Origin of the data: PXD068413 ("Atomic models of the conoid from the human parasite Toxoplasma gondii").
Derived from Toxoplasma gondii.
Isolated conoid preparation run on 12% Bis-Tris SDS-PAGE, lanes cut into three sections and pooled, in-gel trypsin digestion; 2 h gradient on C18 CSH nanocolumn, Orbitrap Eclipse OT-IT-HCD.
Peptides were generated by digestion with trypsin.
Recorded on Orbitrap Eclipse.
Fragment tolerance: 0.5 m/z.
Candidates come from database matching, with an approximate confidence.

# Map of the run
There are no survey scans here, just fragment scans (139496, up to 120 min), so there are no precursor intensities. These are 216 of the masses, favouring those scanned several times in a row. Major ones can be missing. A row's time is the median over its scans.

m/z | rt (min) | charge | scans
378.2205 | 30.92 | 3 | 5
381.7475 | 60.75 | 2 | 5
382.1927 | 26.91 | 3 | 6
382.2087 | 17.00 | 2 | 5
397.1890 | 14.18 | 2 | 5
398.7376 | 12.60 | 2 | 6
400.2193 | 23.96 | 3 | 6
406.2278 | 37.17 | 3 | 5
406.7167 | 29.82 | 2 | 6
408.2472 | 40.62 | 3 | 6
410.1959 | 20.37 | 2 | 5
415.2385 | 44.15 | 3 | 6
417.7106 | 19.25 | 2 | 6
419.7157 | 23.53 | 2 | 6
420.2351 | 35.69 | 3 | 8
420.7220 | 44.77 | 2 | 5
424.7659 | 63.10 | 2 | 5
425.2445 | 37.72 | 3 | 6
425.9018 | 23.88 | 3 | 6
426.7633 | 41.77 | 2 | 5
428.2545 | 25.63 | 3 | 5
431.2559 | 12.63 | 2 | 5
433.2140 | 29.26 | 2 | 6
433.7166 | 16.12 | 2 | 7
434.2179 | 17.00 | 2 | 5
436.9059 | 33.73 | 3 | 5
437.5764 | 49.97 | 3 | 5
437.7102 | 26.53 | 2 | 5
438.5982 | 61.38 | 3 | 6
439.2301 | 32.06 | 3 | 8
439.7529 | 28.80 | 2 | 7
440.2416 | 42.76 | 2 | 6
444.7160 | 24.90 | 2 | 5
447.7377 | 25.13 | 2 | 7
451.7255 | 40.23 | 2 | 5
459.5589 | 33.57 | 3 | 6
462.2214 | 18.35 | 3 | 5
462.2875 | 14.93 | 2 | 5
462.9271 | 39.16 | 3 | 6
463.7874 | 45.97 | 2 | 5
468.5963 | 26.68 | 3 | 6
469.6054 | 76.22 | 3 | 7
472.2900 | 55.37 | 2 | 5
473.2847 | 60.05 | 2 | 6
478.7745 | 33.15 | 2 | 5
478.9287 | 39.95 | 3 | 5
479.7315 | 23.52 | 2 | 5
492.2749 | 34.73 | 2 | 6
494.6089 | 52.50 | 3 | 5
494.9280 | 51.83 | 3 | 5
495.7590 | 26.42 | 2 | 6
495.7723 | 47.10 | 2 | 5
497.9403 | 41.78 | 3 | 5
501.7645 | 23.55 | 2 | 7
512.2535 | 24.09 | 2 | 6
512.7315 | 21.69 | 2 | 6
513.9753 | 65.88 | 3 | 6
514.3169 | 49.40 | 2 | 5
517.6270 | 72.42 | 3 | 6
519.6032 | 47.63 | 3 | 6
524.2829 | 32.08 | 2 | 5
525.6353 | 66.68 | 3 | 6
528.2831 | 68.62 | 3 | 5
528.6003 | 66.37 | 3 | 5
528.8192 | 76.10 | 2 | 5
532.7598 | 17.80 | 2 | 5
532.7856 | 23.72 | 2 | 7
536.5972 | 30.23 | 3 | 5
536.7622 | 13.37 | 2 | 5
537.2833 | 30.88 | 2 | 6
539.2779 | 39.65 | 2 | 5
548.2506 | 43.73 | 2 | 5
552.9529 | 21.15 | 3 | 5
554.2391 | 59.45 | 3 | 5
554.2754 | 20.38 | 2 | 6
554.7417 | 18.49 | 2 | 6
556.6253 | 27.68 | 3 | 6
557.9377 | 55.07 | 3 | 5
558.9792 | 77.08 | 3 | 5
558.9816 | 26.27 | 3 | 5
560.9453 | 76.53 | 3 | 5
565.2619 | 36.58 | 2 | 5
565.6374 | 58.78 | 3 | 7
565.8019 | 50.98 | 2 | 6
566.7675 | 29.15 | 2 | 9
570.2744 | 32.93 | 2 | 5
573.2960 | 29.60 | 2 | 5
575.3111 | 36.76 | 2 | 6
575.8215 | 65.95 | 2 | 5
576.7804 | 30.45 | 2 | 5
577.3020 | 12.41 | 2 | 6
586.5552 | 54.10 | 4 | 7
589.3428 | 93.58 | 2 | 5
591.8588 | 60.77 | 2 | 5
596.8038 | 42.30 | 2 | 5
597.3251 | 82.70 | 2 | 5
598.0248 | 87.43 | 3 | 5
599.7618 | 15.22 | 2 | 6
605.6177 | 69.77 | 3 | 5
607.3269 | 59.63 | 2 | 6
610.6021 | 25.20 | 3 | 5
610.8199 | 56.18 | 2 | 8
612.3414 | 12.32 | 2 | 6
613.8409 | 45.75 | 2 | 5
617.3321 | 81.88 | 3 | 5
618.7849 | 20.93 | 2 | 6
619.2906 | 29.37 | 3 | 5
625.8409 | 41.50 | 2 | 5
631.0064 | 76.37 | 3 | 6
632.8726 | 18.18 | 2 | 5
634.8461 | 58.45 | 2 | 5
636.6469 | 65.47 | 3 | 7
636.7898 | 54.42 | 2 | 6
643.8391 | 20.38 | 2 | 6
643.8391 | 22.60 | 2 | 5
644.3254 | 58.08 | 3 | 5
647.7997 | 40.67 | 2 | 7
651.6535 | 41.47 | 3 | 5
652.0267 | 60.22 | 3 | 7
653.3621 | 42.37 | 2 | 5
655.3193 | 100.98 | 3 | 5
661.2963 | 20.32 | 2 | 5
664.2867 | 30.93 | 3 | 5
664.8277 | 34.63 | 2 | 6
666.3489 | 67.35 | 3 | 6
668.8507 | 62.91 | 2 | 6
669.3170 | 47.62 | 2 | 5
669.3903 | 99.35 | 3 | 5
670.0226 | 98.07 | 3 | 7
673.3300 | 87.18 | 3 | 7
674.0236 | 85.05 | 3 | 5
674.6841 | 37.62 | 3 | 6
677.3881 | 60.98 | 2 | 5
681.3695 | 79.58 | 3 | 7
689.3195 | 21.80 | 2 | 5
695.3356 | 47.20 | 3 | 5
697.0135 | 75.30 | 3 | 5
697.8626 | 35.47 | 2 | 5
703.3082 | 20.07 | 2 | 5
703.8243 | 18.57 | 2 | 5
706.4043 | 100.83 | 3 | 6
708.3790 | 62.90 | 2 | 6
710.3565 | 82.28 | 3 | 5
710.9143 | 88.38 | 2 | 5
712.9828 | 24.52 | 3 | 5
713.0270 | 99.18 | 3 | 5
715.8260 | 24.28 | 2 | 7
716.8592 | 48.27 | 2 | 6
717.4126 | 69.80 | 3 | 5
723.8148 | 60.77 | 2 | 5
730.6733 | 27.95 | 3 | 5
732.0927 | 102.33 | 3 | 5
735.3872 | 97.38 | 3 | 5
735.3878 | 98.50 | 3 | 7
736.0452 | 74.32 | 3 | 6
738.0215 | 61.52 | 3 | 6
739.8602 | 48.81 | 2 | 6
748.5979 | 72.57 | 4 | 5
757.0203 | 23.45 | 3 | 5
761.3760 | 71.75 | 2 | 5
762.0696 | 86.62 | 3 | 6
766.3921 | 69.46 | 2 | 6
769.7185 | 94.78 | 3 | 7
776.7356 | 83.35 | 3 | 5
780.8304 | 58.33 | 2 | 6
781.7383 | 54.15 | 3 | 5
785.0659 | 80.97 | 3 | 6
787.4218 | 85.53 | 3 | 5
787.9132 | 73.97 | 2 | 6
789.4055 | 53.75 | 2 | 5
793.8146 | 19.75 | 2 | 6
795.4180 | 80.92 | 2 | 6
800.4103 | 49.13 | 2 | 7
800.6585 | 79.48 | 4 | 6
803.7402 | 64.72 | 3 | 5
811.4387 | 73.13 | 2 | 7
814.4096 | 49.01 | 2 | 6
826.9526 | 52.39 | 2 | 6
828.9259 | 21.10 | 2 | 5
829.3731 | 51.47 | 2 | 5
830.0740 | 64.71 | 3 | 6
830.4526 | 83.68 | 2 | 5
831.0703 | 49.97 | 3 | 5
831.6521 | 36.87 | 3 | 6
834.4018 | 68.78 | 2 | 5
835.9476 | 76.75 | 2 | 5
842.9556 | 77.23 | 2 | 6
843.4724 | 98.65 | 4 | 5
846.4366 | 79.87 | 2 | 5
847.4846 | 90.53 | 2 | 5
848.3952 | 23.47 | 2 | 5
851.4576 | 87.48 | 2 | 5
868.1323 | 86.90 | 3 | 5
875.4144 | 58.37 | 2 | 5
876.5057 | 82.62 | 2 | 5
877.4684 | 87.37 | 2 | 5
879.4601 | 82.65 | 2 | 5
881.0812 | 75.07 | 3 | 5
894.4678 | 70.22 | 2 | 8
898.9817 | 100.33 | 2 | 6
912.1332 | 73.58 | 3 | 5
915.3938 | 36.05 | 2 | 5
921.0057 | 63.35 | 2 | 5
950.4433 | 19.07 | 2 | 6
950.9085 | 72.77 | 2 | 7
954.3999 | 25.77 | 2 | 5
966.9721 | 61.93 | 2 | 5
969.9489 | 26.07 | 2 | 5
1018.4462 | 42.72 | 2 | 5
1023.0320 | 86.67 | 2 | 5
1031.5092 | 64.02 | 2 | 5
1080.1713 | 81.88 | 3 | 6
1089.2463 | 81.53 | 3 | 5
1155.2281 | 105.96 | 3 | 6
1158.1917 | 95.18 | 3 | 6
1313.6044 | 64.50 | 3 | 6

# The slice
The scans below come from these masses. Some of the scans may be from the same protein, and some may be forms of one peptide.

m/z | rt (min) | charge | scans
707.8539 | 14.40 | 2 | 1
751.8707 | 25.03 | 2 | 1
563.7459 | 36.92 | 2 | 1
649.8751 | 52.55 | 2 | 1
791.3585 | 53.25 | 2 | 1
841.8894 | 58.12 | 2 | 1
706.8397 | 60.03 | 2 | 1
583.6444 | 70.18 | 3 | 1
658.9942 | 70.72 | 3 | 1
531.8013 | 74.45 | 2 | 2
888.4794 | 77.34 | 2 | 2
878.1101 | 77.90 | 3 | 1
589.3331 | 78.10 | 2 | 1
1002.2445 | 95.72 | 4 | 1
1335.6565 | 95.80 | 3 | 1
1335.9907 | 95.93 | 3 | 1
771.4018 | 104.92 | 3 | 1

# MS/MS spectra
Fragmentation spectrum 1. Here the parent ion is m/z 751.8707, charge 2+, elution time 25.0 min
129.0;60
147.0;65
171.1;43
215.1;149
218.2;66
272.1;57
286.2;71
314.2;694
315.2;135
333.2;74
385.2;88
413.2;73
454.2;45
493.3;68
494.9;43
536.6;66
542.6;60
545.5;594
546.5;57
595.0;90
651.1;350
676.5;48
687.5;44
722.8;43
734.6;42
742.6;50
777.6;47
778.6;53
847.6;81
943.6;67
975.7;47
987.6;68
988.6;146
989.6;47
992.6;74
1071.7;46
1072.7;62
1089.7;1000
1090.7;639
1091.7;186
Interpreted peaks: [(147.0, "y1 +K"), (218.2, "y2 +A"), (333.2, "y3 +D"), (847.6, "y8"), (975.7, "y9 +K"), (651.1, "y12^2 +PLD"), (413.2, "b4"), (943.6, "b9"), (1071.7, "b10 +Q"), (129.0, "y1-18"), (1072.7, "y10-18"), (272.1, "a3"), (385.2, "a4")]
Candidates, best first:
  SDPLDKTADQVDAK, 99%

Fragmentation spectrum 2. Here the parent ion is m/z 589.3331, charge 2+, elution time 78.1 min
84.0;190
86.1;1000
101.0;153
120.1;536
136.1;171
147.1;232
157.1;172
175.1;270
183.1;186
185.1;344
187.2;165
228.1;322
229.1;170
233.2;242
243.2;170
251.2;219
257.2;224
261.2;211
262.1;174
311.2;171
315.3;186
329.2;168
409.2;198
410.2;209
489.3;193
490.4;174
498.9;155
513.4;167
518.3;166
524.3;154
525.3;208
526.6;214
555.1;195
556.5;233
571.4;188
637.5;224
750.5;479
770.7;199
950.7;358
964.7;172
Interpreted peaks: [(175.1, "y1 +R"), (409.2, "y3 +FS"), (524.3, "y4 +D"), (750.5, "y6 +LL"), (950.7, "y8 +SI"), (228.1, "b2 +LN"), (315.3, "b3 +S"), (157.1, "y1-18"), (410.2, "b4-18"), (637.5, "y5 or b6-17"), (120.1, "immonium F")]
Candidates, best first:
  LNSILLDFSR, 99%

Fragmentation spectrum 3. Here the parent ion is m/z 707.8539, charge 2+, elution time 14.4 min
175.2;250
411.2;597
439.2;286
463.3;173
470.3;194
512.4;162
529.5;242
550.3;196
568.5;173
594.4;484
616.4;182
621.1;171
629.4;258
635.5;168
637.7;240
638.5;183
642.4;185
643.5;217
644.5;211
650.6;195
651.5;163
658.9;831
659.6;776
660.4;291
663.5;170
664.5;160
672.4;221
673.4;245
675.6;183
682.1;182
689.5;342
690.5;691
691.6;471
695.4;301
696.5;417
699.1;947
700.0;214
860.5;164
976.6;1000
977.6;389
Interpreted peaks: [(629.4, "y5"), (860.5, "y8 +GSS"), (699.1, "precursor-18^2")]
Candidates, best first:
  VVAGEVGSSTM[+15.9949]PHK, 60%

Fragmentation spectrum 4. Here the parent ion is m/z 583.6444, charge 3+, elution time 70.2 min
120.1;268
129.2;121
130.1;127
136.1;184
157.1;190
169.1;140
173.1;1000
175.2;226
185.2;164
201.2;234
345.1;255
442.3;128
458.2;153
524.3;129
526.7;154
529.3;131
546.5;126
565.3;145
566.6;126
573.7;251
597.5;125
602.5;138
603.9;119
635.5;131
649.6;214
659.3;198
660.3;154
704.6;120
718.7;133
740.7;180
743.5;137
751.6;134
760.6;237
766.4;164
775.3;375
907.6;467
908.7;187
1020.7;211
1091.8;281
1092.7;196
Interpreted peaks: nothing assigned
Candidates, best first: no confident match

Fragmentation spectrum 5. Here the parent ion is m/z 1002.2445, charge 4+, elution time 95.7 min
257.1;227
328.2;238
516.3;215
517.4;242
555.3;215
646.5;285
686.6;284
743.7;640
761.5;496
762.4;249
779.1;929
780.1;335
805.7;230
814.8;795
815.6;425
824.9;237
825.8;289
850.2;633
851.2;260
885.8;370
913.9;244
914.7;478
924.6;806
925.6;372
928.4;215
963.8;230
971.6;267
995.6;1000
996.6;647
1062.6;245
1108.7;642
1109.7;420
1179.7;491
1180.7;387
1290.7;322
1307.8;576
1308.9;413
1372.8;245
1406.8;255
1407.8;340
Interpreted peaks: [(517.4, "y4"), (646.5, "y5 +E"), (761.5, "y6 +D"), (924.6, "y7 +Y"), (995.6, "y8 +A"), (1108.7, "y9 +L"), (1179.7, "y10 +A"), (1307.8, "y11 +Q"), (1406.8, "y12 +V"), (516.3, "b6"), (1062.6, "b10"), (686.6, "b13^2 +PLV"), (743.7, "b14^2 +N"), (779.1, "b15^2 +A"), (814.8, "b16^2 +A"), (850.2, "b17^2 +A"), (885.8, "b18^2 +A"), (913.9, "b19^2 +G"), (963.8, "b20^2 +V"), (805.7, "b16-18^2"), (1290.7, "b27-18^2 or y11-17"), (762.4, "y6 13C"), (925.6, "y7 13C"), (996.6, "y8 13C"), (1109.7, "y9 13C"), (1180.7, "y10 13C"), (1308.9, "y11 13C")]
Candidates, best first:
  AAAC[+57.0215]AAQFDRPLVNAAAAGVDTEAGQAVQALAYDEELQK selected as M+2, 95%

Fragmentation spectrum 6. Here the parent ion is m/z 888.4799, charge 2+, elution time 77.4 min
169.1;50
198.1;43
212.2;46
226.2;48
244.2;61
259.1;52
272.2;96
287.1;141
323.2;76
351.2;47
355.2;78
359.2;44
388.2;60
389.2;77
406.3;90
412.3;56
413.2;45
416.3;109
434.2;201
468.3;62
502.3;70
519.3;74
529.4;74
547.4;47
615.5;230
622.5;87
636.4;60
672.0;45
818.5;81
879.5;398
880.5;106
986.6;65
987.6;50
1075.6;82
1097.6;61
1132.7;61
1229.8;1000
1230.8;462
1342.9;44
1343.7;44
Interpreted peaks: [(244.2, "y2 +PK"), (412.3, "y4 +PA"), (622.5, "y6 +PL"), (1075.6, "y10"), (1132.7, "y11 +G"), (1229.8, "y12 +P"), (615.5, "y12^2"), (1342.9, "y13 +I"), (672.0, "y13^2"), (287.1, "b4"), (434.2, "b5 +F"), (547.4, "b6 +I"), (226.2, "y2-18"), (198.1, "b3-18"), (416.3, "b5-18"), (529.4, "b6-18"), (259.1, "a4"), (406.3, "a5"), (519.3, "a6"), (1230.8, "y12 13C"), (1343.7, "y13 13C")]
Candidates, best first:
  GSAAFIPGPVPC[+57.0215]PLPAPK, 99%

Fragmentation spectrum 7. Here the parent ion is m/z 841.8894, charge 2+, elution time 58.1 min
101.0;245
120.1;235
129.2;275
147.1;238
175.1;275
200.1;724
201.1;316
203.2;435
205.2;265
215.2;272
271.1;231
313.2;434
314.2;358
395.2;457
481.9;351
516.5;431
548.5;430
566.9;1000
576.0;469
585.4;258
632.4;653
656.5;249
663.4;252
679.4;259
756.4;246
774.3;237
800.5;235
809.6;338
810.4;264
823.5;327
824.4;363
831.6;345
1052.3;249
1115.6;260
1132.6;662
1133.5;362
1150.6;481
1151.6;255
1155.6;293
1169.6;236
Interpreted peaks: [(663.4, "b7"), (313.2, "y3-18"), (774.3, "b8-18"), (1150.6, "b12-18"), (175.1, "a2"), (203.2, "y2 or b2"), (1151.6, "b12-18 13C")]
Candidates, best first:
  TTGSNDSETSSTIAQAL, 60%

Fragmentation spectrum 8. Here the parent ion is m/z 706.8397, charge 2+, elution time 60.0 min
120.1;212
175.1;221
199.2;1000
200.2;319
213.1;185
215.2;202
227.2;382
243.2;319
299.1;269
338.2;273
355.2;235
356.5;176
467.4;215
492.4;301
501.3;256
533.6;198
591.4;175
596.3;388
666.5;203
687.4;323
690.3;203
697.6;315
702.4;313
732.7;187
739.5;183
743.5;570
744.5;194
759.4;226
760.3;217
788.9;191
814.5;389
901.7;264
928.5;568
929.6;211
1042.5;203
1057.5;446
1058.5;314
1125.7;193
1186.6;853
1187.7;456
Interpreted peaks: [(175.1, "y1 +R"), (338.2, "y2 +Y"), (596.3, "y4 +EE"), (743.5, "y5 +F"), (814.5, "y6 +A"), (928.5, "y7 +N"), (1057.5, "y8 +E"), (1186.6, "y9 +E"), (227.2, "b2 +LL"), (356.5, "b3 +E"), (199.2, "a2"), (467.4, "y3 or b4-18"), (697.6, "precursor-18^2"), (120.1, "immonium F"), (744.5, "y5 13C"), (929.6, "y7 13C"), (1058.5, "y8 13C"), (1187.7, "y9 13C")]
Candidates, best first:
  LLEENAFEEYR, 99%

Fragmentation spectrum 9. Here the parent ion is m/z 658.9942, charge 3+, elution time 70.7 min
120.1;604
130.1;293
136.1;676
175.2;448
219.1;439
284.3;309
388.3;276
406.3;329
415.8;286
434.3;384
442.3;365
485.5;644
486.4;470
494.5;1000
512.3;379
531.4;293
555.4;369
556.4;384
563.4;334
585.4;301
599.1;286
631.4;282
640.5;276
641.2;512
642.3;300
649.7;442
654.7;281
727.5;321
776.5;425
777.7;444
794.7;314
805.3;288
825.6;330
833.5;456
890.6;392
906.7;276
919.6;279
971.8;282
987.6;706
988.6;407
Interpreted peaks: [(175.2, "y1 +R"), (563.4, "y4 +QYP"), (776.5, "y6 +NV"), (833.5, "y7 +G"), (890.6, "y8 +G"), (987.6, "y9 +P"), (494.5, "y9^2"), (599.1, "y11-18^2"), (120.1, "immonium F"), (136.1, "immonium Y")]
Candidates, best first:
  VFNVEDGLNPGGNVQYPR, 90%

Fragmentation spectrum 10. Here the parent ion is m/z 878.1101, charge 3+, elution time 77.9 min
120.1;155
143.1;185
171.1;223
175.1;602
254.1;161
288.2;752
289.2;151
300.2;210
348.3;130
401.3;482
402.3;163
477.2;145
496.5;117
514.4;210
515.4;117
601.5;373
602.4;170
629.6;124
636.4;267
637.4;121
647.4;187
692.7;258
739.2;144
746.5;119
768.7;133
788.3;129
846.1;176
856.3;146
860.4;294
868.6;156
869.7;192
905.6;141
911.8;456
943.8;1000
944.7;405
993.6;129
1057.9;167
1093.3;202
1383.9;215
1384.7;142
Interpreted peaks: [(636.4, "y6"), (905.6, "y9 +PAT"), (943.8, "y18^2"), (629.6, "y18^3"), (1057.9, "y20^2 +EV"), (1093.3, "y21^2 +A"), (171.1, "b2 +AV"), (300.2, "b3 +E"), (647.4, "b6 +FAE"), (746.5, "b7 +V"), (143.1, "a2"), (120.1, "immonium F"), (637.4, "y6 13C")]
Candidates, best first:
  AVEFAEVPM[+15.9949]LSLTHGQPATPSTFGK selected as M+1, 90%

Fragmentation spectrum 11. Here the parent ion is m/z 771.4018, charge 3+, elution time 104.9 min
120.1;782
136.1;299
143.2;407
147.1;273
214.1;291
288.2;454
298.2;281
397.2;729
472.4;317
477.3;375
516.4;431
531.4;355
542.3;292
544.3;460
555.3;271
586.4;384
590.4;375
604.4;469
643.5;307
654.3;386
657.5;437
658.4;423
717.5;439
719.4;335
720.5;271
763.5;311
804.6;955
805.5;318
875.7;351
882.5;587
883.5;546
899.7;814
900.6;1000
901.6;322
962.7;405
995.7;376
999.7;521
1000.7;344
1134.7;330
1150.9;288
Interpreted peaks: [(288.2, "y2 +LR"), (472.4, "y4 +AL"), (586.4, "y5 +N"), (657.5, "y6 +A"), (899.7, "y8 +EL"), (214.1, "b2 +VN"), (555.3, "y10-18^2 or y10-17^2"), (120.1, "immonium F")]
Candidates, best first:
  VNPIDFENAEGNLELANALLR, 90%

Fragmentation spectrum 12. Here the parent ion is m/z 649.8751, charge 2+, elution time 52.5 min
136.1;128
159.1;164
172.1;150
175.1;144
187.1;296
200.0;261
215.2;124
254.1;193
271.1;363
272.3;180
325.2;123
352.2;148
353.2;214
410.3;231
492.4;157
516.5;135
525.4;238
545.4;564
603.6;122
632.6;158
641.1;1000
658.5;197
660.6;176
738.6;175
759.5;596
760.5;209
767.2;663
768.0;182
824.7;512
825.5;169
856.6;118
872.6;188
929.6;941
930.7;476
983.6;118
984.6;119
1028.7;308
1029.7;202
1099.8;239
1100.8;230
Interpreted peaks: [(175.1, "y1 +R"), (545.4, "y5"), (658.5, "y6 +L"), (759.5, "y7 +T"), (872.6, "y8 +L"), (929.6, "y9 +G"), (1028.7, "y10 +V"), (1099.8, "y11 +A"), (271.1, "b3 +QAA"), (254.1, "b3-17"), (352.2, "b4-18"), (353.2, "b4-17"), (410.3, "b5-17"), (172.1, "a2"), (641.1, "precursor-18^2"), (760.5, "y7 13C"), (930.7, "y9 13C"), (1029.7, "y10 13C")]
Candidates, best first:
  QAAVGLTLPATTR, 99%

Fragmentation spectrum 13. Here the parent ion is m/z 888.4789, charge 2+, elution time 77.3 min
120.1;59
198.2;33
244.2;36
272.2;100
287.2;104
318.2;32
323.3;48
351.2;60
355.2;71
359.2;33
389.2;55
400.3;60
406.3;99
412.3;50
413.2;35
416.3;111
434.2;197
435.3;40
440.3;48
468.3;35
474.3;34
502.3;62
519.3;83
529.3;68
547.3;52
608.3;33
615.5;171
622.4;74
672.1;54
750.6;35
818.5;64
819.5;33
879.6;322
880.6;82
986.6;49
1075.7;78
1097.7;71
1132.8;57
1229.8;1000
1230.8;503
Same precursor as scan 6 and at about the same time. Shared peaks include scan 6's y2, y4, y6, y10, y11, y12, y12^2 and y13^2.
Interpreted peaks: [(244.2, "y2 +PK"), (412.3, "y4 +PA"), (622.4, "y6 +PL"), (1075.7, "y10"), (1132.8, "y11 +G"), (1229.8, "y12 +P"), (615.5, "y12^2"), (672.1, "y13^2 +I"), (287.2, "b4"), (434.2, "b5 +F"), (547.3, "b6 +I"), (198.2, "b3-18"), (416.3, "b5-18"), (529.3, "b6-18"), (406.3, "a5"), (519.3, "a6"), (120.1, "immonium F"), (435.3, "b5 13C"), (1230.8, "y12 13C")]
Candidates, best first:
  GSAAFIPGPVPC[+57.0215]PLPAPK, 99%

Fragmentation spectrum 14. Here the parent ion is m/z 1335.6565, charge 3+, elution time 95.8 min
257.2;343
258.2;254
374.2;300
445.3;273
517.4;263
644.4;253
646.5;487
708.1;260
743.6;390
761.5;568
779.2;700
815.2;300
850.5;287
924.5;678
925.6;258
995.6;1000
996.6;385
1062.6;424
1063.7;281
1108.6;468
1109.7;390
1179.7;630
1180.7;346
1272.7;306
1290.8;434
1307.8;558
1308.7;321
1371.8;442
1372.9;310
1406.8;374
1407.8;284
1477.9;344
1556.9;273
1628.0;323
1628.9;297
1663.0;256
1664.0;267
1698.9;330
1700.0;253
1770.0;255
Interpreted peaks: [(517.4, "y4"), (646.5, "y5 +E"), (761.5, "y6 +D"), (924.5, "y7 +Y"), (995.6, "y8 +A"), (1108.6, "y9 +L"), (1179.7, "y10 +A"), (1307.8, "y11 +Q"), (1406.8, "y12 +V"), (1477.9, "y13 +A"), (1663.0, "y15 +GQ"), (374.2, "b4"), (445.3, "b5 +A"), (644.4, "b7 +AQ"), (1062.6, "b10 +FDR"), (1272.7, "b12 +PL"), (1371.8, "b13 +V"), (743.6, "b14^2 +N"), (1556.9, "b15 +A"), (779.2, "b15^2"), (1628.0, "b16 +A"), (1698.9, "b17 +A"), (1770.0, "b18 +A"), (1290.8, "b27-18^2 or y11-17"), (925.6, "y7 13C"), (996.6, "y8 13C"), (1063.7, "b10 13C"), (1109.7, "y9 13C"), (1180.7, "y10 13C"), (1308.7, "y11 13C"), (1372.9, "b13 13C"), (1407.8, "y12 13C"), (1628.9, "b16 13C"), (1664.0, "y15 13C"), (1700.0, "b17 13C")]
Candidates, best first:
  AAAC[+57.0215]AAQFDRPLVNAAAAGVDTEAGQAVQALAYDEELQK selected as M+1, 98%

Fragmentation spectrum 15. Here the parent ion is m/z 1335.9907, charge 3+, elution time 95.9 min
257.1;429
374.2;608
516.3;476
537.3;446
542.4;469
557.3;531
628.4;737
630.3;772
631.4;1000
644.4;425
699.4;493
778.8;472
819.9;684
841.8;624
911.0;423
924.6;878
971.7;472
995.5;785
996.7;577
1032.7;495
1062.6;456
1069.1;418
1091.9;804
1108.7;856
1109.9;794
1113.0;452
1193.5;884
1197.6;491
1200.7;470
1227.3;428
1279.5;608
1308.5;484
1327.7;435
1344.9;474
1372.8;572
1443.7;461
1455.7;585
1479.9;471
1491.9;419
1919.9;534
Interpreted peaks: [(924.6, "y7"), (995.5, "y8 +A"), (1108.7, "y9 +L"), (374.2, "b4"), (516.3, "b6 +AA"), (644.4, "b7 +Q"), (1062.6, "b10 +FDR"), (257.1, "y2-18"), (996.7, "y8 13C")]
Candidates, best first:
  AAAC[+57.0215]AAQFDRPLVNAAAAGVDTEAGQAVQALAYDEELQK selected as M+2, 60%

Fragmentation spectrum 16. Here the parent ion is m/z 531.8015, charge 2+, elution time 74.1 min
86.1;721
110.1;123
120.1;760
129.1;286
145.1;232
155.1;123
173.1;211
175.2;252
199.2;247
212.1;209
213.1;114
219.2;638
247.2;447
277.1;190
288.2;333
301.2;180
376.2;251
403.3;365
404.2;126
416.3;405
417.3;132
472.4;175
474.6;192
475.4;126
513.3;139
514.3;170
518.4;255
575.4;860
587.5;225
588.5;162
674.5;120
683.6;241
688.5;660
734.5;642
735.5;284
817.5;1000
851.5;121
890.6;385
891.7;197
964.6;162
Interpreted peaks: [(175.2, "y1 +R"), (288.2, "y2 +L"), (472.4, "y4 +AL"), (587.5, "y5 +D"), (734.5, "y6 +F"), (890.6, "y8 +GV"), (173.1, "b2 +AT"), (155.1, "b2-18"), (212.1, "b3-18"), (145.1, "a2"), (301.2, "a4"), (86.1, "immonium L/I"), (120.1, "immonium F"), (735.5, "y6 13C"), (891.7, "y8 13C")]
Candidates, best first:
  ATGVFDALLR, 99%

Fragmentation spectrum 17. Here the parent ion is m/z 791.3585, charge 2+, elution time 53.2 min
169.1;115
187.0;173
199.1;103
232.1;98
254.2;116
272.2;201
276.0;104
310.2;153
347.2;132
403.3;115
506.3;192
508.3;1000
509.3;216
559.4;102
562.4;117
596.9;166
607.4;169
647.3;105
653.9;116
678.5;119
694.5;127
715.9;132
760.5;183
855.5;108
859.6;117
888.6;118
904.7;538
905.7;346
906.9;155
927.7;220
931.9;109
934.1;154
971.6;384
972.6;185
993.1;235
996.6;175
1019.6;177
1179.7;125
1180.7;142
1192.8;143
Interpreted peaks: [(310.2, "y2 +YK"), (508.3, "y4 +PT"), (607.4, "y5 +V"), (694.5, "y6 +S"), (904.7, "y8 +PL"), (1019.6, "y9 +D"), (1179.7, "y10 +C[+57.0215]"), (403.3, "b4"), (199.1, "b2-18"), (509.3, "y4 13C"), (905.7, "y8 13C")]
Candidates, best first:
  ESGEC[+57.0215]DPLSVPTYK, 99%

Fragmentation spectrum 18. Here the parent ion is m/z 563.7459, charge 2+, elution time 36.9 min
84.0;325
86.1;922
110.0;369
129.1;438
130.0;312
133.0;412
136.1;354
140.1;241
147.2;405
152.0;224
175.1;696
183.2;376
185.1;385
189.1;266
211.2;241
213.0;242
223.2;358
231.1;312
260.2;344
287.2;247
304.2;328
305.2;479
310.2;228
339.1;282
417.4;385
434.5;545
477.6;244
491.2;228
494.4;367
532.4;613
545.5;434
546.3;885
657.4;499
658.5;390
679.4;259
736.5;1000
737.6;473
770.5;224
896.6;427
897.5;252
Interpreted peaks: [(175.1, "y1 +R"), (304.2, "y2 +E"), (417.4, "y3 +L"), (532.4, "y4 +D"), (679.4, "y5 +F"), (736.5, "y6 +G"), (896.6, "y7 +C[+57.0215]"), (231.1, "b2 +ET"), (287.2, "y2-17"), (86.1, "immonium L/I"), (737.6, "y6 13C"), (897.5, "y7 13C")]
Candidates, best first:
  ETC[+57.0215]GFDLER, 99%

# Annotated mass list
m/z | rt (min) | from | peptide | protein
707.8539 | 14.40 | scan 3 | VVAGEVGSSTM[+15.9949]PHK (uncertain) | Adenylosuccinate lyase (S8F847), if the peptide is right
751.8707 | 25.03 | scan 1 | SDPLDKTADQVDAK | Transmembrane protein (S8F0K6)
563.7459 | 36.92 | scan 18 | ETC[+57.0215]GFDLER | Histidine acid phosphatase superfamily protein (A0A125YWE2)
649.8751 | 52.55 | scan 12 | QAAVGLTLPATTR | Transmembrane protein (S8F0K6)
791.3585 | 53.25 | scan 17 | ESGEC[+57.0215]DPLSVPTYK | Histidine acid phosphatase superfamily protein (A0A125YWE2)
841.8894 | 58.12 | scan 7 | TTGSNDSETSSTIAQAL (uncertain) | Transmembrane protein (S8F0K6), if the peptide is right
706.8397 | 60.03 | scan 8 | LLEENAFEEYR | Transmembrane protein (S8F0K6)
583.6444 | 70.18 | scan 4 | no label | -
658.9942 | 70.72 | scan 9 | VFNVEDGLNPGGNVQYPR | Histidine acid phosphatase superfamily protein (A0A125YWE2)
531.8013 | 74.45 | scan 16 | ATGVFDALLR | Transmembrane protein (S8F0K6)
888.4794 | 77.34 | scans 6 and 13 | GSAAFIPGPVPC[+57.0215]PLPAPK | Transmembrane protein (S8F0K6)
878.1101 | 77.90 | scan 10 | AVEFAEVPM[+15.9949]LSLTHGQPATPSTFGK selected as M+1 | Adenylosuccinate lyase (S8F847)
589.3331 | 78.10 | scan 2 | LNSILLDFSR | Adenylosuccinate lyase (S8F847)
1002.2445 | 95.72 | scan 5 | AAAC[+57.0215]AAQFDRPLVNAAAAGVDTEAGQAVQALAYDEELQK selected as M+2 | Transmembrane protein (S8F0K6)
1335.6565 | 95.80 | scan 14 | AAAC[+57.0215]AAQFDRPLVNAAAAGVDTEAGQAVQALAYDEELQK selected as M+1 | Transmembrane protein (S8F0K6)
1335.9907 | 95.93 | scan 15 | AAAC[+57.0215]AAQFDRPLVNAAAAGVDTEAGQAVQALAYDEELQK selected as M+2 (uncertain) | Transmembrane protein (S8F0K6), if the peptide is right
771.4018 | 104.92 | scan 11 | VNPIDFENAEGNLELANALLR | Adenylosuccinate lyase (S8F847)

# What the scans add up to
- Scans 1, 5, 6, 8, 12, 13, 14 and 16: 6 peptides of Transmembrane protein (TGME49_292360, S8F0K6). These scans cover residues 480-497, 532-570, 642-655, 741-751, 900-912 and 936-945 of its 1062 residues. Scans 7 and 15 may belong here too.
- Scans 2, 10 and 11: 3 peptides of Adenylosuccinate lyase (TGME49_263190, S8F847). These scans cover residues 185-209, 291-300 and 329-349 of its 500 residues. Scan 3 may belong here too.
- Scans 9, 17 and 18: 3 peptides of Histidine acid phosphatase superfamily protein (TGME49_308950, A0A125YWE2). These scans cover residues 148-156, 366-379 and 514-531 of its 598 residues.